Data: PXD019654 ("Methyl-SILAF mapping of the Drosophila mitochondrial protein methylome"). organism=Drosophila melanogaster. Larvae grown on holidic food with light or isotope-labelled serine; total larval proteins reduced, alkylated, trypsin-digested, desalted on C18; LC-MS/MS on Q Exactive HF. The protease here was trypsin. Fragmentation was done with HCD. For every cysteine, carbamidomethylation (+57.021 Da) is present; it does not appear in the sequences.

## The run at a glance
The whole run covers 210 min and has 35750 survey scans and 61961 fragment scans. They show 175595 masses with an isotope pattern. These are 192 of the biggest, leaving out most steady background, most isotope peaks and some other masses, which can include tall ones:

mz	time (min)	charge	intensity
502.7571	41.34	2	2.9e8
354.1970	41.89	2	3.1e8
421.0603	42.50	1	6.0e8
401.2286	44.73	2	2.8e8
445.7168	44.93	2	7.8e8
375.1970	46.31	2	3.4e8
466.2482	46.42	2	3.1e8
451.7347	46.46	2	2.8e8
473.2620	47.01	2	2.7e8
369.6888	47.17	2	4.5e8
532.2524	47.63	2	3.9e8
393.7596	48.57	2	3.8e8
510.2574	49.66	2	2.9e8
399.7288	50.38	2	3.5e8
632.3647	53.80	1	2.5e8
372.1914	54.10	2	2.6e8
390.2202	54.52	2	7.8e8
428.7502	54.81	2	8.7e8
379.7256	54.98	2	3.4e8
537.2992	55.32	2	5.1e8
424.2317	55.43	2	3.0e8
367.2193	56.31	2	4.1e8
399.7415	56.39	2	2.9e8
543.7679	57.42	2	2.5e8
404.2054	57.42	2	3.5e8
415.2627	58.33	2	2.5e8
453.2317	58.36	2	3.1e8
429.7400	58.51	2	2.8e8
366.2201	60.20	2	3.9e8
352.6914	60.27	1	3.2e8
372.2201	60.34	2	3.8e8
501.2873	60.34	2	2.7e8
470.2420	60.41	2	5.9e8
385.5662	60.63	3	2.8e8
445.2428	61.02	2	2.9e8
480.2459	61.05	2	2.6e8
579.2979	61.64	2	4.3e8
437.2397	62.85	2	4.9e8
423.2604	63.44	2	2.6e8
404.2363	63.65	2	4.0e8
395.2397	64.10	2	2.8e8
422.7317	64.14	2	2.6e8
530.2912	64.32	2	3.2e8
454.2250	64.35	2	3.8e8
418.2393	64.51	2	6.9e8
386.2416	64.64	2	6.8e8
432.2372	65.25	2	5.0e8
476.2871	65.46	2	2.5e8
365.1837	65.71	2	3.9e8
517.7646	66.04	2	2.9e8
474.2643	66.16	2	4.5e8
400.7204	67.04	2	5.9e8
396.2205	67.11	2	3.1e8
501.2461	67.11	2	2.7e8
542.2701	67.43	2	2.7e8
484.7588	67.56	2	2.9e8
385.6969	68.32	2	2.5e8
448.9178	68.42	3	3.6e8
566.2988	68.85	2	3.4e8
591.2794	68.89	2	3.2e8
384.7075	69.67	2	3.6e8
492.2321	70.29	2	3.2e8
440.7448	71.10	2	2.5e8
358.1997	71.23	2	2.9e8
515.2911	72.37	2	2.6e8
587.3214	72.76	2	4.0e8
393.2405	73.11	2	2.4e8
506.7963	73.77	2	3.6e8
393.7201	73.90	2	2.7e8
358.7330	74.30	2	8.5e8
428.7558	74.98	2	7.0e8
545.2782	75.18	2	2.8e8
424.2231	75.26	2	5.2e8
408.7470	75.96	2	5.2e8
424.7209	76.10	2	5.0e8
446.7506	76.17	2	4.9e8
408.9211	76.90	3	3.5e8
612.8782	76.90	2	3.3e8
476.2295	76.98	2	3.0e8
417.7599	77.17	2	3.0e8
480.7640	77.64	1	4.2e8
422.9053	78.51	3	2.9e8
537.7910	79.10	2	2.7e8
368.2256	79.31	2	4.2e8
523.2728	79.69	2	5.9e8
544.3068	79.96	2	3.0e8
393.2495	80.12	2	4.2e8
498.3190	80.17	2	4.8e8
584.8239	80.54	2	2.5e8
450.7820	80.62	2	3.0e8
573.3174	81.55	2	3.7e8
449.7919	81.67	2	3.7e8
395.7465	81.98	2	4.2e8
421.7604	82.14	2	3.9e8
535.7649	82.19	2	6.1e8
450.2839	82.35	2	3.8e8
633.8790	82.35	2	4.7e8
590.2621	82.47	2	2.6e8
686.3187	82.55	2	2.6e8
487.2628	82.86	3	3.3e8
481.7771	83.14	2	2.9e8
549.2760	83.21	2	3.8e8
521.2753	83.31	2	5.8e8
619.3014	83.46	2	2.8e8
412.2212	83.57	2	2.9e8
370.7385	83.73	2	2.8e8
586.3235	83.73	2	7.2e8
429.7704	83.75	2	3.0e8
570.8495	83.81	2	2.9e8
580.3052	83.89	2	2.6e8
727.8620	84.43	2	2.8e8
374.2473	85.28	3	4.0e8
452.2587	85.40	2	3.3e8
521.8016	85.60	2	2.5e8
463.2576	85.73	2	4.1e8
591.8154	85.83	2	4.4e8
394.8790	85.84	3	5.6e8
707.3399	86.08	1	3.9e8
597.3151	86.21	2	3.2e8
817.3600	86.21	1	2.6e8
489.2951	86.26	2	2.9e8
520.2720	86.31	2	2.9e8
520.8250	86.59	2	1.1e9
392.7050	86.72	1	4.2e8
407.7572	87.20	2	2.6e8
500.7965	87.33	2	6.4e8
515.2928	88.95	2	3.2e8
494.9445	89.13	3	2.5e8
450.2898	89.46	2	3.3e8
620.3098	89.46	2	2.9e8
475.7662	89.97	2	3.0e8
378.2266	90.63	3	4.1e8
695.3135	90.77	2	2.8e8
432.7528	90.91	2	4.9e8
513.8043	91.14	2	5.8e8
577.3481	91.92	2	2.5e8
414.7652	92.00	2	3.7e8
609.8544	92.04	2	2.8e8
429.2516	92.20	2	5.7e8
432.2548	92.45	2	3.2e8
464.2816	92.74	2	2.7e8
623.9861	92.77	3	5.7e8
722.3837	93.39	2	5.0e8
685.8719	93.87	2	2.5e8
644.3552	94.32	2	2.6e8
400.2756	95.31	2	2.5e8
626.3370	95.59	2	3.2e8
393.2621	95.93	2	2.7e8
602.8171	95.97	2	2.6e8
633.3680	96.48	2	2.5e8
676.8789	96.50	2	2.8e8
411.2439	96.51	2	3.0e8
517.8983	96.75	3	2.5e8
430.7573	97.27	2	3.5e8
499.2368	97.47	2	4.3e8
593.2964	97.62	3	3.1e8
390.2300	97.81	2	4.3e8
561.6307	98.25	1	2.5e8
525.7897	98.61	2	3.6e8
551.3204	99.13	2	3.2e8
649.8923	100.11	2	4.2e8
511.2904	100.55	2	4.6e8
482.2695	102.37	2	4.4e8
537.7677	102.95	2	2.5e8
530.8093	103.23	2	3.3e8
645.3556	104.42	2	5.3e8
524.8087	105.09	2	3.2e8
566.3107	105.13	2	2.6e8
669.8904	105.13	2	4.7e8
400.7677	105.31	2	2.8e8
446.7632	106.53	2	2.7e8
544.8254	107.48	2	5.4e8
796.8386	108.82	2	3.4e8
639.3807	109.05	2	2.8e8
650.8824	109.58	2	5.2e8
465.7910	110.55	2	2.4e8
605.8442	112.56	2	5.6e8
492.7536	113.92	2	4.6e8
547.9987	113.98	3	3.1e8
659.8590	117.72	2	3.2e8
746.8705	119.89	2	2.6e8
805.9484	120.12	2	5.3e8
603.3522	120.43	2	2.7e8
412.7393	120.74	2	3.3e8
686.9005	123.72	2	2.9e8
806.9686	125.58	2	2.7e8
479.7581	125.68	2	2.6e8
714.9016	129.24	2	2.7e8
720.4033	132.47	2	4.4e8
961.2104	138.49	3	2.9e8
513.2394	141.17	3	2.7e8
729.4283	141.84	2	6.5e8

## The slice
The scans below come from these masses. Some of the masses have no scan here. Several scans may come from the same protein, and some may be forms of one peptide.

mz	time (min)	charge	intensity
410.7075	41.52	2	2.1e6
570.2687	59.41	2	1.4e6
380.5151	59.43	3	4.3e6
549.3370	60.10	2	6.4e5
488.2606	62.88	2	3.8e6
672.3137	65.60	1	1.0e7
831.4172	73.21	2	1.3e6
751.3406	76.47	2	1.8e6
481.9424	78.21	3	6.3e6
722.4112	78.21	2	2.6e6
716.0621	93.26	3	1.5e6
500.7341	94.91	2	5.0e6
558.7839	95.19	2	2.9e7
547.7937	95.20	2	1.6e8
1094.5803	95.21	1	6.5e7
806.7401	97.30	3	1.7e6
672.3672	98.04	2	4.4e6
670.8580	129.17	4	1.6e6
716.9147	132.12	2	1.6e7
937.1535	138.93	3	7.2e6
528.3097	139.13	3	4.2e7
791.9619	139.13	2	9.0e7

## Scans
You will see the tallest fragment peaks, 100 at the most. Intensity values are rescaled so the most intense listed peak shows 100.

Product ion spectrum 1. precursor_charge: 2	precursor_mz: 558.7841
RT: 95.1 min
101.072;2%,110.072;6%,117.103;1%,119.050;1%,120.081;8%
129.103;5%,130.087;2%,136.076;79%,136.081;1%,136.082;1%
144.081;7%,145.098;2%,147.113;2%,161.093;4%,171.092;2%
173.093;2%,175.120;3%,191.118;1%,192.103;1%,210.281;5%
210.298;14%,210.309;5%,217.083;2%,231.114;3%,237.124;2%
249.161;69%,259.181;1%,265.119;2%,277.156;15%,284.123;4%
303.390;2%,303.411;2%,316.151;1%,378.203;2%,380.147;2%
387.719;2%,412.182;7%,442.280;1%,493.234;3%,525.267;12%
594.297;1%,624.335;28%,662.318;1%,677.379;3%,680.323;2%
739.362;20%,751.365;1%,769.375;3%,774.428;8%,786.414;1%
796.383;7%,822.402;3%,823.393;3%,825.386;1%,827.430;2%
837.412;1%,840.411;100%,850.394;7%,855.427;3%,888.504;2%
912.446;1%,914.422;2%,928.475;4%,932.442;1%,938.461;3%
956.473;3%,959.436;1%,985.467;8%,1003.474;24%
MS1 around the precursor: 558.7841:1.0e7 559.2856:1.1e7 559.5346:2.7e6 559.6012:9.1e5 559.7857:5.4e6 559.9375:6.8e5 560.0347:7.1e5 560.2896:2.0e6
Potential peptides: none found

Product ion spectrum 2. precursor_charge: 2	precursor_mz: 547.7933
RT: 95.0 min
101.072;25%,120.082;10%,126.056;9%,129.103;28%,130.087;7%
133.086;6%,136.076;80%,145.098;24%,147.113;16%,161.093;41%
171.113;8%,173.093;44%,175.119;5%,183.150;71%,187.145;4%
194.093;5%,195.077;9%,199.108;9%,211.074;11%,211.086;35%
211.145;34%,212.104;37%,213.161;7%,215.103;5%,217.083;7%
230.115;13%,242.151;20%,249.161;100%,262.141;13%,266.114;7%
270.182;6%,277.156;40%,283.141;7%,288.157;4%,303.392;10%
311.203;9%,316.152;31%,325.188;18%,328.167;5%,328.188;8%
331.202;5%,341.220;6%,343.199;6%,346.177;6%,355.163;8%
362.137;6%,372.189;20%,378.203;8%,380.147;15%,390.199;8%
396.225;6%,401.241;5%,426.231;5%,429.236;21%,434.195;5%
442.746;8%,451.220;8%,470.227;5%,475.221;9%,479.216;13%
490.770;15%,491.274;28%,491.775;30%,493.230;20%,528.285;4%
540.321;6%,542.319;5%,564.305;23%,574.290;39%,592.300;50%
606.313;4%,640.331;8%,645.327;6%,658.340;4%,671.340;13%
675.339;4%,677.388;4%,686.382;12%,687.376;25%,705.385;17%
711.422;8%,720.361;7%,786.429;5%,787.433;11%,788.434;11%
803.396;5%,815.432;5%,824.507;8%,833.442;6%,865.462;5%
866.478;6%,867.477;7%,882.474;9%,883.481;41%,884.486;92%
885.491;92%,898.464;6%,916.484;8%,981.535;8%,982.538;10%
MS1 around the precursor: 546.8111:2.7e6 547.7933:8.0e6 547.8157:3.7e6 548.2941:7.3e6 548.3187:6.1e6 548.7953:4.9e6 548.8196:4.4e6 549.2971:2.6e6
Potential peptides:
- LYTDVIQTAA - secure
From: ATP synthase subunit O, mitochondrial (ATPsynO, Q24439)
Annotated peaks:
m/z 161.093: y2+
m/z 262.141: y3+
m/z 390.199: y4+
m/z 277.156: b2+
m/z 378.203: b3+
m/z 493.230: b4+
m/z 592.300: b5+
m/z 705.385: b6+
m/z 833.442: b7+
m/z 372.189: y4-H2O+
m/z 475.221: b4-H2O+
m/z 574.290: b5-H2O+
m/z 687.376: b6-H2O+
m/z 815.432: b7-H2O+
m/z 916.484: b8-H2O+
m/z 249.161: a2+
m/z 564.305: a5+
m/z 677.388: a6+
m/z 316.152: int TDV
m/z 325.188: int IQT-H2O
m/z 328.188: int DVI
m/z 341.220: int VIQ
m/z 343.199: int IQT
m/z 362.137: int YTD-H2O
m/z 380.147: int YTD
m/z 429.236: int TDVI
m/z 479.216: int YTDV
m/z 101.072: imm. Q
m/z 136.076: imm. Y

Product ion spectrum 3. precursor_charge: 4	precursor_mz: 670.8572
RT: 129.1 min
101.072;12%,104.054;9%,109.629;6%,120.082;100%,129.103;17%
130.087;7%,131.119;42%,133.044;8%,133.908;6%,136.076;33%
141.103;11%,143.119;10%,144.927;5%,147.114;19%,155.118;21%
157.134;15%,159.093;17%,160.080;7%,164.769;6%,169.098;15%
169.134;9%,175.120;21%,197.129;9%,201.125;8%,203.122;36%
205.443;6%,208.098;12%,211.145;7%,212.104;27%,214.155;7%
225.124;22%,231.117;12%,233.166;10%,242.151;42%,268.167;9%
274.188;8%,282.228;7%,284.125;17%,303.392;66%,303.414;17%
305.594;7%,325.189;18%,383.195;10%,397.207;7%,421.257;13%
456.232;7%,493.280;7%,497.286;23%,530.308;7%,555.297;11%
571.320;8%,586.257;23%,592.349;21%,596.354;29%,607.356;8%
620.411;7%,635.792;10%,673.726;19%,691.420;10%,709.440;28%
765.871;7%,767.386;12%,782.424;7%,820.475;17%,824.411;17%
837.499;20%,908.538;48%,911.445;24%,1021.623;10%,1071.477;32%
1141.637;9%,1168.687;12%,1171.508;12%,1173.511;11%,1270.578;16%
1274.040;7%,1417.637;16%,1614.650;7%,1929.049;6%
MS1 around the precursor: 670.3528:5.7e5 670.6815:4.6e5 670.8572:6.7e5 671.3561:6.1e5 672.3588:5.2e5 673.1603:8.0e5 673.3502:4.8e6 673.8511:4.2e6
Potential peptides:
- IQPADVHQYTSGDVFIAQLVGGHVK at M+1 - probable
From: LD35843p (Dmel\CG8187, Q7K1W5)
Annotated peaks:
m/z 147.114: y1+
m/z 497.286: y5+
m/z 596.354: y6+
m/z 709.440: y7+
m/z 837.499: y8+
m/z 908.538: y9+
m/z 1021.623: y10+
m/z 1168.687: y11+
m/z 242.151: b2+
m/z 129.103: y1-H2O+
m/z 130.087: y1-NH3+
m/z 820.475: y8-NH3+
m/z 225.124: b2-NH3+
m/z 214.155: a2+
m/z 284.125: int PAD
m/z 383.195: int PADV
m/z 101.072: imm. Q
m/z 120.082: imm. F
m/z 136.076: imm. Y

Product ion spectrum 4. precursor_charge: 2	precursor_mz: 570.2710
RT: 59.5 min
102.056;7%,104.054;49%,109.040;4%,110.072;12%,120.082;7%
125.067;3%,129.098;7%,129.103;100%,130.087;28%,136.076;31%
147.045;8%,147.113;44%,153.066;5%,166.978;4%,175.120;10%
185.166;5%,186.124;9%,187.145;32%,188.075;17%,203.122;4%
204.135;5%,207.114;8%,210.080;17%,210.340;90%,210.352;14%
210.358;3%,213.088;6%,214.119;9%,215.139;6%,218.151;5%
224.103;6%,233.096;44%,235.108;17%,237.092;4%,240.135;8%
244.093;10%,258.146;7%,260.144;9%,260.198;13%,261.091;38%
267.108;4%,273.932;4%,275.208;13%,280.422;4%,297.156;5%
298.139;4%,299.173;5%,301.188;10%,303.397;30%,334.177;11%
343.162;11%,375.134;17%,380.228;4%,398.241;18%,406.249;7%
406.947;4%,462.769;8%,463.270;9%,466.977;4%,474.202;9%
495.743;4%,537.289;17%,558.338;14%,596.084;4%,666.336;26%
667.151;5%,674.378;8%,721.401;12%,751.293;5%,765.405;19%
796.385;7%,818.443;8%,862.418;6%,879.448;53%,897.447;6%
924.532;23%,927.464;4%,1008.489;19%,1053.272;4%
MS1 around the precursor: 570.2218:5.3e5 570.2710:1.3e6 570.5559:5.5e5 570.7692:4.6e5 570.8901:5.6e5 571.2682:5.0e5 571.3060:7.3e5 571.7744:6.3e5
Potential peptides:
- MENVEMMKK - secure
From: Fat body protein 2 (Fbp2, P54398)
Annotated peaks:
m/z 147.113: y1+
m/z 275.208: y2+
m/z 406.249: y3+
m/z 537.289: y4+
m/z 666.336: y5+
m/z 765.405: y6+
m/z 879.448: y7+
m/z 1008.489: y8+
m/z 261.091: b2+
m/z 375.134: b3+
m/z 474.202: b4+
m/z 129.103: y1-H2O+
m/z 130.087: y1-NH3+
m/z 862.418: y7-NH3+
m/z 495.743: y8-H2O++
m/z 233.096: a2+
m/z 343.162: int ENV
m/z 102.056: imm. E
m/z 104.054: imm. M

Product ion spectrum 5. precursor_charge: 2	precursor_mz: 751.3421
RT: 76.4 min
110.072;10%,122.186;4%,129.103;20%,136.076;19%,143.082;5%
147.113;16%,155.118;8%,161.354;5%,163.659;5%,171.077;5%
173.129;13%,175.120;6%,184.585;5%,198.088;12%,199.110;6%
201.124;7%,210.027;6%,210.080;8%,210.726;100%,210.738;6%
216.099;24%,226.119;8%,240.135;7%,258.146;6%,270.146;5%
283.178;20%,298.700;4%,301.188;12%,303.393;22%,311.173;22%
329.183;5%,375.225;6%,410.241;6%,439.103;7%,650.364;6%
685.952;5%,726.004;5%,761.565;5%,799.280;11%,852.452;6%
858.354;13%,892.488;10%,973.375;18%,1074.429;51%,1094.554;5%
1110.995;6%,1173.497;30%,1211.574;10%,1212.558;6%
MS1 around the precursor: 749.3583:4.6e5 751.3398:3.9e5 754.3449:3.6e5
Potential peptides:
- AGSIVTDCCYVEK - secure
From: LD35843p (Dmel\CG8187, Q7K1W5)
Annotated peaks:
m/z 147.113: y1+
m/z 375.225: y3+
m/z 858.354: y6+
m/z 973.375: y7+
m/z 1074.429: y8+
m/z 1173.497: y9+
m/z 216.099: b3+
m/z 329.183: b4+
m/z 129.103: y1-H2O+
m/z 258.146: y2-H2O+
m/z 198.088: b3-H2O+
m/z 311.173: b4-H2O+
m/z 410.241: b5-H2O+
m/z 301.188: a4+
m/z 136.076: imm. Y

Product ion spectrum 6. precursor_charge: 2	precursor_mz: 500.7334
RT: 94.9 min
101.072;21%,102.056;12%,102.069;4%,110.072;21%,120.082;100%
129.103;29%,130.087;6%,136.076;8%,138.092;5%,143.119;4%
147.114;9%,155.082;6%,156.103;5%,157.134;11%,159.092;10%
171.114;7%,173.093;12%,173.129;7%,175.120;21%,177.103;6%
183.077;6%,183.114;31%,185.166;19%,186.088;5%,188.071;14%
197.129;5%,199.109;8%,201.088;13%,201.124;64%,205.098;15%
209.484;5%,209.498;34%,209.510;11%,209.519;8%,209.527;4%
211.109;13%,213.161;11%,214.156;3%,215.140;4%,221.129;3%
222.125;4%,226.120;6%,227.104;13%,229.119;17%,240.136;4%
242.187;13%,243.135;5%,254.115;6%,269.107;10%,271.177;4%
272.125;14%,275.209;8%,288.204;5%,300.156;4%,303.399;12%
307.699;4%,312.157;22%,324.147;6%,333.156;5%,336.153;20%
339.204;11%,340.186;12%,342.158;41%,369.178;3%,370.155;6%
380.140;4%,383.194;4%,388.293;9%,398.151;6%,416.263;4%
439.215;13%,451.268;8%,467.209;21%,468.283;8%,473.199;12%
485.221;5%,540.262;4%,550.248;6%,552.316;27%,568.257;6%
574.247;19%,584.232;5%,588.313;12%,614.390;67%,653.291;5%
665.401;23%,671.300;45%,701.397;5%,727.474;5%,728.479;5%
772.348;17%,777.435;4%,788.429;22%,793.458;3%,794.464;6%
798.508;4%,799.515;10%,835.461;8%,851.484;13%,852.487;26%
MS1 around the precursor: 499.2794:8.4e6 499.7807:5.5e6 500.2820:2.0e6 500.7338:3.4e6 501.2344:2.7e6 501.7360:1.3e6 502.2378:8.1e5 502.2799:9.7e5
Potential peptides:
- EVTPTMHW - secure
From: Fat body protein 2 (Fbp2, P54398)
Annotated peaks:
m/z 205.098: y1+
m/z 342.158: y2+
m/z 473.199: y3+
m/z 574.247: y4+
m/z 671.300: y5+
m/z 336.153: y5++
m/z 772.348: y6+
m/z 229.119: b2+
m/z 324.147: y2-H2O+
m/z 653.291: y5-H2O+
m/z 211.109: b2-H2O+
m/z 312.157: b3-H2O+
m/z 102.056: a1+
m/z 201.124: a2+
m/z 300.156: int TPT
m/z 370.155: int TMH
m/z 467.209: int PTMH
m/z 110.072: imm. H
m/z 159.092: imm. W

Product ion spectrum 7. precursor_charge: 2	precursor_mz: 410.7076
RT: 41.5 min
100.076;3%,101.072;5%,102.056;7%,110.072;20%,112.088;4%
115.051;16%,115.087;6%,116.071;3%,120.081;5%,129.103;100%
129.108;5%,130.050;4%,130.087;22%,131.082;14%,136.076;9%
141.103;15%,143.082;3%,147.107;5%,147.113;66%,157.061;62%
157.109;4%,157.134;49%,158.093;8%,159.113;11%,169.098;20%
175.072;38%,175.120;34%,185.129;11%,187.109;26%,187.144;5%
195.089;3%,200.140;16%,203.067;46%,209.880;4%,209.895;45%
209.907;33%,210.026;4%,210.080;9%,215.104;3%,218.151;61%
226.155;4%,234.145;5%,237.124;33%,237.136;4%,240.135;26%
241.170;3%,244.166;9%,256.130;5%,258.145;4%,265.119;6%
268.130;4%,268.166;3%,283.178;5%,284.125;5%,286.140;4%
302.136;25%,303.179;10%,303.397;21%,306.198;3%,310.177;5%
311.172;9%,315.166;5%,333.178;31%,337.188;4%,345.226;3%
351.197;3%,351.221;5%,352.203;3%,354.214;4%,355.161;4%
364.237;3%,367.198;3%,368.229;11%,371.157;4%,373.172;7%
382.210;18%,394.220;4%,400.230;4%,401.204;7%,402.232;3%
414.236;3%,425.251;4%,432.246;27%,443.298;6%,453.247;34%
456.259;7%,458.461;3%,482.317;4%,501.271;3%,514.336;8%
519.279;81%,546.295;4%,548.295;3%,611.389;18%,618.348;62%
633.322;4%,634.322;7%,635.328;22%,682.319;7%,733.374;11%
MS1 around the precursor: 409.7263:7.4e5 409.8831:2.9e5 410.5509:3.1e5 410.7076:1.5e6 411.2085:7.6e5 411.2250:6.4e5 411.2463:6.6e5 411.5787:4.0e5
Potential peptides:
- SDVSVDAK - secure
From: LD35843p (Dmel\CG8187, Q7K1W5)
Annotated peaks:
m/z 147.113: y1+
m/z 218.151: y2+
m/z 333.178: y3+
m/z 432.246: y4+
m/z 519.279: y5+
m/z 618.348: y6+
m/z 733.374: y7+
m/z 203.067: b2+
m/z 302.136: b3+
m/z 129.103: y1-H2O+
m/z 130.087: y1-NH3+
m/z 200.140: y2-H2O+
m/z 315.166: y3-H2O+
m/z 414.236: y4-H2O+
m/z 501.271: y5-H2O+
m/z 284.125: b3-H2O+
m/z 371.157: b4-H2O+
m/z 175.072: a2+
m/z 286.140: int VDA
m/z 373.172: int SVDA
m/z 401.204: int DVSV

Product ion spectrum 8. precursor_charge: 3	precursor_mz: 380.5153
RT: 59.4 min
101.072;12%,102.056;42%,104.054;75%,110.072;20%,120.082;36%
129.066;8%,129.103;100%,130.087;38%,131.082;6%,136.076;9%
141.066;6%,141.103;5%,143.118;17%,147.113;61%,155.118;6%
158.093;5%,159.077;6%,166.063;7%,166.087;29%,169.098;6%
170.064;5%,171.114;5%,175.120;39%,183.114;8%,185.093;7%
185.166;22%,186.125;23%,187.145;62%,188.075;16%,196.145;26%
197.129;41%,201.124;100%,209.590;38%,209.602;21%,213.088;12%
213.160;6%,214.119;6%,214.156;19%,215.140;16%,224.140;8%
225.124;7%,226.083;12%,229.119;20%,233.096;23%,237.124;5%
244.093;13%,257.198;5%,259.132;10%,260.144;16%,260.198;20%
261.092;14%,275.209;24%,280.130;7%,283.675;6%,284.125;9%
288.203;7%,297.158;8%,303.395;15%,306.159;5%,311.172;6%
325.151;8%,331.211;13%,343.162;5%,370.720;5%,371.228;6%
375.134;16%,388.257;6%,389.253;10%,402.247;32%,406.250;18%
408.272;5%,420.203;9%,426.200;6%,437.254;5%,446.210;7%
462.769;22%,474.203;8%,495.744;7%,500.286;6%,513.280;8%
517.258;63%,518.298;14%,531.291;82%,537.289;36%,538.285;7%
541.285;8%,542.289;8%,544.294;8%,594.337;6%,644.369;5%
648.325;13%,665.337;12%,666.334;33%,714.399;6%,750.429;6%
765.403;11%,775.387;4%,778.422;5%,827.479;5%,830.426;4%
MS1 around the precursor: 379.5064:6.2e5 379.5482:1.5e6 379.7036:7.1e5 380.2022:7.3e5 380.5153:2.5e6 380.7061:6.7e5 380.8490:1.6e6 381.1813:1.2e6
The same neutral mass as scan 4, in a different charge state and at about the same time. The peaks in common include scan 4's b3+, b4+, y1+, y2+, y3+, y4+, y5+ and y6+.
Potential peptides:
- MENVEMMKK - secure
From: Fat body protein 2 (Fbp2, P54398)
Annotated peaks:
m/z 147.113: y1+
m/z 275.209: y2+
m/z 406.250: y3+
m/z 537.289: y4+
m/z 666.334: y5+
m/z 765.403: y6+
m/z 261.092: b2+
m/z 375.134: b3+
m/z 474.203: b4+
m/z 129.103: y1-H2O+
m/z 130.087: y1-NH3+
m/z 257.198: y2-H2O+
m/z 648.325: y5-H2O+
m/z 495.744: y8-H2O++
m/z 233.096: a2+
m/z 446.210: a4+
m/z 325.151: int ENV-H2O
m/z 343.162: int ENV
m/z 102.056: imm. E
m/z 104.054: imm. M

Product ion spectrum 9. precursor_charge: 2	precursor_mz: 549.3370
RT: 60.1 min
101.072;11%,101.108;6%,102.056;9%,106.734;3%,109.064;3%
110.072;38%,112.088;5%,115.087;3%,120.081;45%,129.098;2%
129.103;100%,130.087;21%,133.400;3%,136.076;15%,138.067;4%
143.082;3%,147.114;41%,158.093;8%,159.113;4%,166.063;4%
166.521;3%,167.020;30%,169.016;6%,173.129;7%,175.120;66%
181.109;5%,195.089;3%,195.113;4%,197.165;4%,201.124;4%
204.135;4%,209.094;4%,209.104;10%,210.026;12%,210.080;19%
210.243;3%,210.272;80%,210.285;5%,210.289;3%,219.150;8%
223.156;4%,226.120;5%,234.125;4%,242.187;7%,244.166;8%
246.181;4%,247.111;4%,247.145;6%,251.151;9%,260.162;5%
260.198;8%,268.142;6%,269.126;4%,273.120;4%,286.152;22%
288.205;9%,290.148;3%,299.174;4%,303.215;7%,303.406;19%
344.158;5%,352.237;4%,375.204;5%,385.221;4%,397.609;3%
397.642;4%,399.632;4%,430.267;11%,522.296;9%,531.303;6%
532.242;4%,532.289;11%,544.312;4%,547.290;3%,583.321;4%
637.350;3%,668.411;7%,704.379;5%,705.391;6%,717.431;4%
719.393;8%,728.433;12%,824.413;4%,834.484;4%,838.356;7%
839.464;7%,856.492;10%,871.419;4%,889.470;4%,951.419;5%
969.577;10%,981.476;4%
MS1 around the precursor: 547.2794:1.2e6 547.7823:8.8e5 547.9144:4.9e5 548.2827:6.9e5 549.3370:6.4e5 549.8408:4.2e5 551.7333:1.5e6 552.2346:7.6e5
Potential peptides:
- KLQAINPSVK - probable
From: Fat body protein 2 (Fbp2, P54398)
Annotated peaks:
m/z 147.114: y1+
m/z 246.181: y2+
m/z 430.267: y4+
m/z 544.312: y5+
m/z 728.433: y7+
m/z 856.492: y8+
m/z 969.577: y9+
m/z 242.187: b2+
m/z 668.411: b6+
m/z 129.103: y1-H2O+
m/z 130.087: y1-NH3+
m/z 839.464: y8-NH3+
m/z 352.237: b3-H2O+
m/z 834.484: b8-H2O+
m/z 101.108: a1+
m/z 101.072: imm. Q

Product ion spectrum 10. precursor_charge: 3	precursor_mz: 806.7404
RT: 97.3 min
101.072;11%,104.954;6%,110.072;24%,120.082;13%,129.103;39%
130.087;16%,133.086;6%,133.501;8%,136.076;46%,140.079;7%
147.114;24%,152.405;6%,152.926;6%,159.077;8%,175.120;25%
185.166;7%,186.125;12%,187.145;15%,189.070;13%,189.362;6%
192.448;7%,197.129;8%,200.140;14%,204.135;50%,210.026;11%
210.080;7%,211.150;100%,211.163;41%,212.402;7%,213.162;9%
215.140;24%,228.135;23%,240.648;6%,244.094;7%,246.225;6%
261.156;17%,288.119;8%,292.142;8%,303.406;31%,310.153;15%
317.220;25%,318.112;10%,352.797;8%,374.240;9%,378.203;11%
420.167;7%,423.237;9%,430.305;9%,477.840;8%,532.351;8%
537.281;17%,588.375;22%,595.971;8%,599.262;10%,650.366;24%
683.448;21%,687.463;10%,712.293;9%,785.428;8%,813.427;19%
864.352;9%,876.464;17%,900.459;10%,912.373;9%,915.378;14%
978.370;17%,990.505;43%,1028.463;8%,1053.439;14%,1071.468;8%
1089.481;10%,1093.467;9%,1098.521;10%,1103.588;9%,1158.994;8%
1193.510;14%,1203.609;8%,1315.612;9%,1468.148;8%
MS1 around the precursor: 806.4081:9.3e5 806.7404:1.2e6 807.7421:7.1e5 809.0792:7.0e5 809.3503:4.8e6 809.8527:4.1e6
Potential peptides:
- ATHINLYSENGNINCQGTLLGK at M+1 - favoured
- ATHINLYSEN[+0.9840]GNINCQGTLLGK - outside chance
Deamidation and a 13C precursor both add about 1 Da.
From: LD35843p (Dmel\CG8187, Q7K1W5)
Annotated peaks, taking the likeliest candidate:
m/z 147.114: y1+
m/z 204.135: y2+
m/z 317.220: y3+
m/z 430.305: y4+
m/z 588.375: y6+
m/z 876.464: y8+
m/z 990.505: y9+
m/z 1103.588: y10+
m/z 310.153: b3+
m/z 423.237: b4+
m/z 537.281: b5+
m/z 650.366: b6+
m/z 813.427: b7+
m/z 900.459: b8+
m/z 129.103: y1-H2O+
m/z 130.087: y1-NH3+
m/z 186.125: y2-H2O+
m/z 292.142: b3-H2O+
m/z 101.072: imm. Q
m/z 110.072: imm. H
m/z 136.076: imm. Y

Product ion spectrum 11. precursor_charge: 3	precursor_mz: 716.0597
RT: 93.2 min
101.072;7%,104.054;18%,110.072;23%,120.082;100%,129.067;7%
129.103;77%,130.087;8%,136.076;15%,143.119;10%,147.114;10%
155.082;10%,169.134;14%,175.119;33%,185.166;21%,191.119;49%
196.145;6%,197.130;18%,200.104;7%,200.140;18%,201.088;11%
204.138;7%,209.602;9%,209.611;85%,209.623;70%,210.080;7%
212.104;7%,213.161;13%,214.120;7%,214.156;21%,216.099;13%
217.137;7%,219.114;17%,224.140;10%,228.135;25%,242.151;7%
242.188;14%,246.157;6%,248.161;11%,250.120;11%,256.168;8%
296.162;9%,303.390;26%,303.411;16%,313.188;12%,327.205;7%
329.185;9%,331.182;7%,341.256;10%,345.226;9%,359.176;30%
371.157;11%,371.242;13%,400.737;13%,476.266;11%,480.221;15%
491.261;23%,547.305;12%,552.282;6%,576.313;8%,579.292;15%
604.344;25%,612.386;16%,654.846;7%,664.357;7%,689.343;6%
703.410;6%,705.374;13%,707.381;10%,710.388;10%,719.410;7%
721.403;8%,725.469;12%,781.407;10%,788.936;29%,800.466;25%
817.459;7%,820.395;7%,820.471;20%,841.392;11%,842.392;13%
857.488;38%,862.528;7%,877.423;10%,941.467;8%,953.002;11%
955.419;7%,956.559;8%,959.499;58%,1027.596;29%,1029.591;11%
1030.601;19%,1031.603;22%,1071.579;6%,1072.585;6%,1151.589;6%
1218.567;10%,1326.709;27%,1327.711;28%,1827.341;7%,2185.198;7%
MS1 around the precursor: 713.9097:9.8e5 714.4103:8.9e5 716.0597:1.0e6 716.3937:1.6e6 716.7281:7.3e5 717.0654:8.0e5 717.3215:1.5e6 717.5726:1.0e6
Potential peptides:
- QLAEQPSKLECHLQIPVR - probable
From: LD35843p (Dmel\CG8187, Q7K1W5)
Annotated peaks:
m/z 175.119: y1+
m/z 371.242: y3+
m/z 612.386: y5+
m/z 725.469: y6+
m/z 862.528: y7+
m/z 788.936: y13++
m/z 953.002: y16++
m/z 242.151: b2+
m/z 313.188: b3+
m/z 224.140: b2-H2O+
m/z 296.162: b3-NH3+
m/z 552.282: b5-H2O+
m/z 101.072: a1+
m/z 214.156: a2+
m/z 710.388: prec-NH3+++
m/z 110.072: imm. H

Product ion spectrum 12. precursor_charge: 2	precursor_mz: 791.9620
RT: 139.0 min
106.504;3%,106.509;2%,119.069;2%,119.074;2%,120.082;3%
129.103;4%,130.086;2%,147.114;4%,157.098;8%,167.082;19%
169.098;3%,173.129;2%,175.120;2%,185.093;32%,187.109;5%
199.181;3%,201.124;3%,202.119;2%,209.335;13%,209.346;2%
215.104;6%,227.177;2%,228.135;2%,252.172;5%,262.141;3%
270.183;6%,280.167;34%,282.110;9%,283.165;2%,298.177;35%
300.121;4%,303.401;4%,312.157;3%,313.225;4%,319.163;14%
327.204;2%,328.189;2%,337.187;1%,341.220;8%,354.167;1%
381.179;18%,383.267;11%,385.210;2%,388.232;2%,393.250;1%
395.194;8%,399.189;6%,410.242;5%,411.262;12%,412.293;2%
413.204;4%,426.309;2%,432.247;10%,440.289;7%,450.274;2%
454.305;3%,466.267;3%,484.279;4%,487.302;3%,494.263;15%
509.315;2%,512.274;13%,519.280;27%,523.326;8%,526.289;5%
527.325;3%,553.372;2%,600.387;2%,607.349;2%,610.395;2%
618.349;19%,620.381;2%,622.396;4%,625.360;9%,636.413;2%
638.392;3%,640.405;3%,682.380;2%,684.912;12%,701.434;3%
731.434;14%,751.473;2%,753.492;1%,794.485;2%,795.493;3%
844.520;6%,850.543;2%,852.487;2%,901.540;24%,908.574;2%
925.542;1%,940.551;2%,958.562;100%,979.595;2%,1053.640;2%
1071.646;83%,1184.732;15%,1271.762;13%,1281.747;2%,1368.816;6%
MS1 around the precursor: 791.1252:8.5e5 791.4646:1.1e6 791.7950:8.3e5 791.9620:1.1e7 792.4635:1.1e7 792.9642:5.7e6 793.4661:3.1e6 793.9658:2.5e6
Potential peptides:
- VDPSIIGGLIVSIGDK - secure
From: ATP synthase subunit O, mitochondrial (ATPsynO, Q24439)
Annotated peaks:
m/z 147.114: y1+
m/z 262.141: y2+
m/z 319.163: y3+
m/z 432.247: y4+
m/z 519.280: y5+
m/z 618.349: y6+
m/z 731.434: y7+
m/z 844.520: y8+
m/z 901.540: y9+
m/z 958.562: y10+
m/z 1071.646: y11+
m/z 1184.732: y12+
m/z 1271.762: y13+
m/z 1368.816: y14+
m/z 684.912: y14++
m/z 215.104: b2+
m/z 312.157: b3+
m/z 399.189: b4+
m/z 512.274: b5+
m/z 625.360: b6+
m/z 682.380: b7+
m/z 852.487: b9+
m/z 129.103: y1-H2O+
m/z 130.086: y1-NH3+
m/z 940.551: y10-H2O+
m/z 1053.640: y11-H2O+
m/z 527.325: y11-H2O++
m/z 381.179: b4-H2O+
m/z 494.263: b5-H2O+
m/z 607.349: b6-H2O+
m/z 187.109: a2+
m/z 484.279: a5+
m/z 157.098: int PS-CO
m/z 167.082: int PS-H2O
m/z 173.129: int SI-CO
m/z 185.093: int PS
m/z 199.181: int II-CO
m/z 201.124: int SI
m/z 227.177: int II
m/z 228.135: int IGG
m/z 280.167: int PSI-H2O
m/z 282.110: int DPS-H2O
m/z 298.177: int PSI
m/z 300.121: int DPS
m/z 341.220: int IIGG
m/z 383.267: int GLIV
m/z 411.262: int PSII
m/z 413.204: int DPSI

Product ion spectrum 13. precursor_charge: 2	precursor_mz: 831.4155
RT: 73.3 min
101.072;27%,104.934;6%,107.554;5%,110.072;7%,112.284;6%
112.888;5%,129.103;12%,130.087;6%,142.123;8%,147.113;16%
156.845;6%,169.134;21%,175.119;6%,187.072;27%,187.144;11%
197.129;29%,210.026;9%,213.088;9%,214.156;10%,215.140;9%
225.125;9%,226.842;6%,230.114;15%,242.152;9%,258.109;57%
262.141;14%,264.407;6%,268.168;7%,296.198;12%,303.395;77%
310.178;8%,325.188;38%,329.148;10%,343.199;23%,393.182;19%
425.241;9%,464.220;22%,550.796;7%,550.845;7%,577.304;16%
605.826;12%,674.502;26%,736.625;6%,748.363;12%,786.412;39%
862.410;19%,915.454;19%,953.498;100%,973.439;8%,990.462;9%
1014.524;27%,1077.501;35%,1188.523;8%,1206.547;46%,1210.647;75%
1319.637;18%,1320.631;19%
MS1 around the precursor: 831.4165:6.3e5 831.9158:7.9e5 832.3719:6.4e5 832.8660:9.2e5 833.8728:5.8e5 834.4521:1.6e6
Potential peptides:
- ITQIESQNGNIAMDK - secure
From: LD35843p (Dmel\CG8187, Q7K1W5)
Annotated peaks:
m/z 147.113: y1+
m/z 262.141: y2+
m/z 393.182: y3+
m/z 464.220: y4+
m/z 577.304: y5+
m/z 748.363: y7+
m/z 862.410: y8+
m/z 990.462: y9+
m/z 1077.501: y10+
m/z 1206.547: y11+
m/z 1319.637: y12+
m/z 215.140: b2+
m/z 343.199: b3+
m/z 129.103: y1-H2O+
m/z 130.087: y1-NH3+
m/z 973.439: y9-NH3+
m/z 197.129: b2-H2O+
m/z 325.188: b3-H2O+
m/z 187.144: a2+
m/z 101.072: imm. Q
m/z 1320.631: y12+ isotope

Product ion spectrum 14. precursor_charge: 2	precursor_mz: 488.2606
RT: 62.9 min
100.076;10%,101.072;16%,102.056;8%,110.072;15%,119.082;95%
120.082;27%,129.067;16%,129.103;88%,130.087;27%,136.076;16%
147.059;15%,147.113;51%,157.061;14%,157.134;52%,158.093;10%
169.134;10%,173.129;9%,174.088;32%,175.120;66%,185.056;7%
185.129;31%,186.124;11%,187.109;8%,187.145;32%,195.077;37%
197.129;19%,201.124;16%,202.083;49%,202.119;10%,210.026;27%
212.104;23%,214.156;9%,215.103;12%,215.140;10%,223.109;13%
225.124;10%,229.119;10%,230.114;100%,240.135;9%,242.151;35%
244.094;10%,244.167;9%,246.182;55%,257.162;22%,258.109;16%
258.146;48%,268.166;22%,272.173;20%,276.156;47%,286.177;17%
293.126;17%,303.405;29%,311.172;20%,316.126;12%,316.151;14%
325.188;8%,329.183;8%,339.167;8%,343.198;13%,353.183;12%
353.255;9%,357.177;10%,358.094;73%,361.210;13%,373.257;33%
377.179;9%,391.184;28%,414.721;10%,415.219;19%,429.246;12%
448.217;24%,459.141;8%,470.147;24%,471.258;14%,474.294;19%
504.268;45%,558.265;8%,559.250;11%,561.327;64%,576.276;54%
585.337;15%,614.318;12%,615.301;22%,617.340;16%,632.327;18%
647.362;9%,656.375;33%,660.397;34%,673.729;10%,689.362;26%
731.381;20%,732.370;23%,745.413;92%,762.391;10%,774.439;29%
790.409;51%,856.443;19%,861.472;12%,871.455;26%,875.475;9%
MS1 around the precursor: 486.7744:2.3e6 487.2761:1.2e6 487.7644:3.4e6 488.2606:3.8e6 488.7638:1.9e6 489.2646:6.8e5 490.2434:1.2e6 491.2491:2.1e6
Potential peptides:
- NSNVSLDVK - secure
From: LD35843p (Dmel\CG8187, Q7K1W5)
Annotated peaks:
m/z 147.113: y1+
m/z 246.182: y2+
m/z 361.210: y3+
m/z 474.294: y4+
m/z 561.327: y5+
m/z 660.397: y6+
m/z 774.439: y7+
m/z 861.472: y8+
m/z 202.083: b2+
m/z 316.126: b3+
m/z 129.103: y1-H2O+
m/z 130.087: y1-NH3+
m/z 343.198: y3-H2O+
m/z 185.056: b2-NH3+
m/z 174.088: a2+
Apparently also in the isolation window: ALTIQASDR, charge 2, m/z 487.77; its peaks: y1+ 175.120, b2+ 185.129, b3+ 286.177, y3+ 377.179, y4+ 448.217, y5+ 576.276, y6+ 689.362, y7+ 790.409

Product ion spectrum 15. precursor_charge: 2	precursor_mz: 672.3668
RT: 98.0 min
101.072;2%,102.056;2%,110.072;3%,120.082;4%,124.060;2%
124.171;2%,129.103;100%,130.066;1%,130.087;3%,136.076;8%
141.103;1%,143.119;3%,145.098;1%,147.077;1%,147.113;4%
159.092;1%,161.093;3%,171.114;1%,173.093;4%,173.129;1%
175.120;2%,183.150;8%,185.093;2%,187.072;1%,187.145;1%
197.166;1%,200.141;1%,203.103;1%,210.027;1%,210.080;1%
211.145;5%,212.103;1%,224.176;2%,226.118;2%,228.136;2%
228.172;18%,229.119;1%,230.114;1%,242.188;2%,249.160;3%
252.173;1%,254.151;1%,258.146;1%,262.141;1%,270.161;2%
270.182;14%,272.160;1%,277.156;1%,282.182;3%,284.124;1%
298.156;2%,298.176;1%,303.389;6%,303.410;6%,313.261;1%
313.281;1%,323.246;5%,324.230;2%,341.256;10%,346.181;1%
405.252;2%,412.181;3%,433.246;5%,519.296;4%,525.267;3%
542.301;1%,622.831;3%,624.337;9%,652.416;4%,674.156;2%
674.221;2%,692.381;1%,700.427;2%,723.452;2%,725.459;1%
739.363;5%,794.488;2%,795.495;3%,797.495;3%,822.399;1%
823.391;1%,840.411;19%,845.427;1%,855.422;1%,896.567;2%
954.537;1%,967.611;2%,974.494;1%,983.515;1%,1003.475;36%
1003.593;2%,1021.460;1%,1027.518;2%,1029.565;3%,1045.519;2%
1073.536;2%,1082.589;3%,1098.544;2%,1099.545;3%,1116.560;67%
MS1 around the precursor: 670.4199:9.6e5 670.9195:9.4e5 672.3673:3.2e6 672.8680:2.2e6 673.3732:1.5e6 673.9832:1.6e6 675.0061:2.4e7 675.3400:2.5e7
Potential peptides: no confident match

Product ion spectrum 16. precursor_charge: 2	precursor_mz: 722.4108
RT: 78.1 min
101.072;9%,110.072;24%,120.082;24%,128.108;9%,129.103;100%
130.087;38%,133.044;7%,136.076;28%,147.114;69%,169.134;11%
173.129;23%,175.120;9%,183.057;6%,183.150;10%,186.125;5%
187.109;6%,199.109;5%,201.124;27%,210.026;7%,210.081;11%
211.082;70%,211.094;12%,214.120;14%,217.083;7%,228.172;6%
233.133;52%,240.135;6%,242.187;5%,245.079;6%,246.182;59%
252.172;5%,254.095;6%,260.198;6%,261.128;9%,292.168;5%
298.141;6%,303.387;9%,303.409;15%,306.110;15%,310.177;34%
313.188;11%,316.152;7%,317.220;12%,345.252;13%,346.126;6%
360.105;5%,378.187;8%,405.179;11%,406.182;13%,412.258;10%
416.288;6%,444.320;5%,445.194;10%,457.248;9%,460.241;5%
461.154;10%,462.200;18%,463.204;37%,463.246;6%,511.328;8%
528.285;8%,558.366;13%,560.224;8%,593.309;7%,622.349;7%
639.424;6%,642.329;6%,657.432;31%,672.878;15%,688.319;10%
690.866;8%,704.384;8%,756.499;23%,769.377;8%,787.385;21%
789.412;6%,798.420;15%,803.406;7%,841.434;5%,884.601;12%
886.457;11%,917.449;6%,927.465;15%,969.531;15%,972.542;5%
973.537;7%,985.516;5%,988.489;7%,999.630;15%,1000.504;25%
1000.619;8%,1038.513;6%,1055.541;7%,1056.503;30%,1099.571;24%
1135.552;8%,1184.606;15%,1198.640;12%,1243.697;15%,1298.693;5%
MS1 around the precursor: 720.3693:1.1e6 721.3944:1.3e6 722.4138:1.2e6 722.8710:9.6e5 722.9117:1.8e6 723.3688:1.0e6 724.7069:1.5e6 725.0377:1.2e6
Potential peptides:
- VTDEDKVVNVVVK - secure
From: LD35843p (Dmel\CG8187, Q7K1W5)
Annotated peaks:
m/z 147.114: y1+
m/z 246.182: y2+
m/z 345.252: y3+
m/z 444.320: y4+
m/z 558.366: y5+
m/z 657.432: y6+
m/z 756.499: y7+
m/z 884.601: y8+
m/z 999.630: y9+
m/z 1243.697: y11+
m/z 622.349: y11++
m/z 672.878: y12++
m/z 201.124: b2+
m/z 316.152: b3+
m/z 445.194: b4+
m/z 560.224: b5+
m/z 688.319: b6+
m/z 787.385: b7+
m/z 886.457: b8+
m/z 1000.504: b9+
m/z 1099.571: b10+
m/z 1198.640: b11+
m/z 129.103: y1-H2O+
m/z 130.087: y1-NH3+
m/z 228.172: y2-H2O+
m/z 298.141: b3-H2O+
m/z 769.377: b7-H2O+
m/z 173.129: a2+
m/z 313.188: int VVN
m/z 346.126: int TDE
m/z 360.105: int DED
m/z 412.258: int VVNV
m/z 461.154: int TDED

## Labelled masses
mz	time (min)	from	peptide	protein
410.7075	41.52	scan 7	SDVSVDAK	LD35843p (Q7K1W5)
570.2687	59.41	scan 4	MENVEMMKK	Fbp2
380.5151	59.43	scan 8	MENVEMMKK	Fbp2
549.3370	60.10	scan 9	KLQAINPSVK	Fbp2
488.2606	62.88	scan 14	NSNVSLDVK	LD35843p (Q7K1W5)
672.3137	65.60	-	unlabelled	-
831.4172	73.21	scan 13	ITQIESQNGNIAMDK	LD35843p (Q7K1W5)
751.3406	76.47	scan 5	AGSIVTDCCYVEK	LD35843p (Q7K1W5)
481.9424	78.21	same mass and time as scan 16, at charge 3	VTDEDKVVNVVVK	LD35843p (Q7K1W5)
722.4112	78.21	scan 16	VTDEDKVVNVVVK	LD35843p (Q7K1W5)
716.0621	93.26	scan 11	QLAEQPSKLECHLQIPVR	LD35843p (Q7K1W5)
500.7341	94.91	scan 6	EVTPTMHW	Fbp2
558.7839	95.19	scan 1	unlabelled	-
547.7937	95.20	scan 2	LYTDVIQTAA	ATPsynO
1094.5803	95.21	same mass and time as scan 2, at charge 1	LYTDVIQTAA	ATPsynO
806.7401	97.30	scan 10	ATHINLYSENGNINCQGTLLGK at M+1 (uncertain)	LD35843p (Q7K1W5)
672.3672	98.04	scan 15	unlabelled	-
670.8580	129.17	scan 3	IQPADVHQYTSGDVFIAQLVGGHVK at M+1	LD35843p (Q7K1W5)
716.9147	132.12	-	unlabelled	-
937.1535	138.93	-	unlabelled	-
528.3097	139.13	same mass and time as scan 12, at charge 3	VDPSIIGGLIVSIGDK	ATPsynO
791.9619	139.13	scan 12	VDPSIIGGLIVSIGDK	ATPsynO

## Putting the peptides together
- Scans 2 and 12: 2 peptides of ATP synthase subunit O, mitochondrial (ATPsynO, Q24439). These scans cover residues 173-188 and 200-209 of its 209 residues.
- Scans 3, 5, 7, 10, 11, 13, 14 and 16: 8 peptides of LD35843p (Dmel\CG8187, Q7K1W5). These scans cover residues 61-133, 161-197 and 209-221 of its 376 residues.
- Scans 4, 6, 8 and 9: 3 peptides of Fat body protein 2 (Fbp2, P54398). These scans cover residues 40-57 and 247-254 of its 256 residues.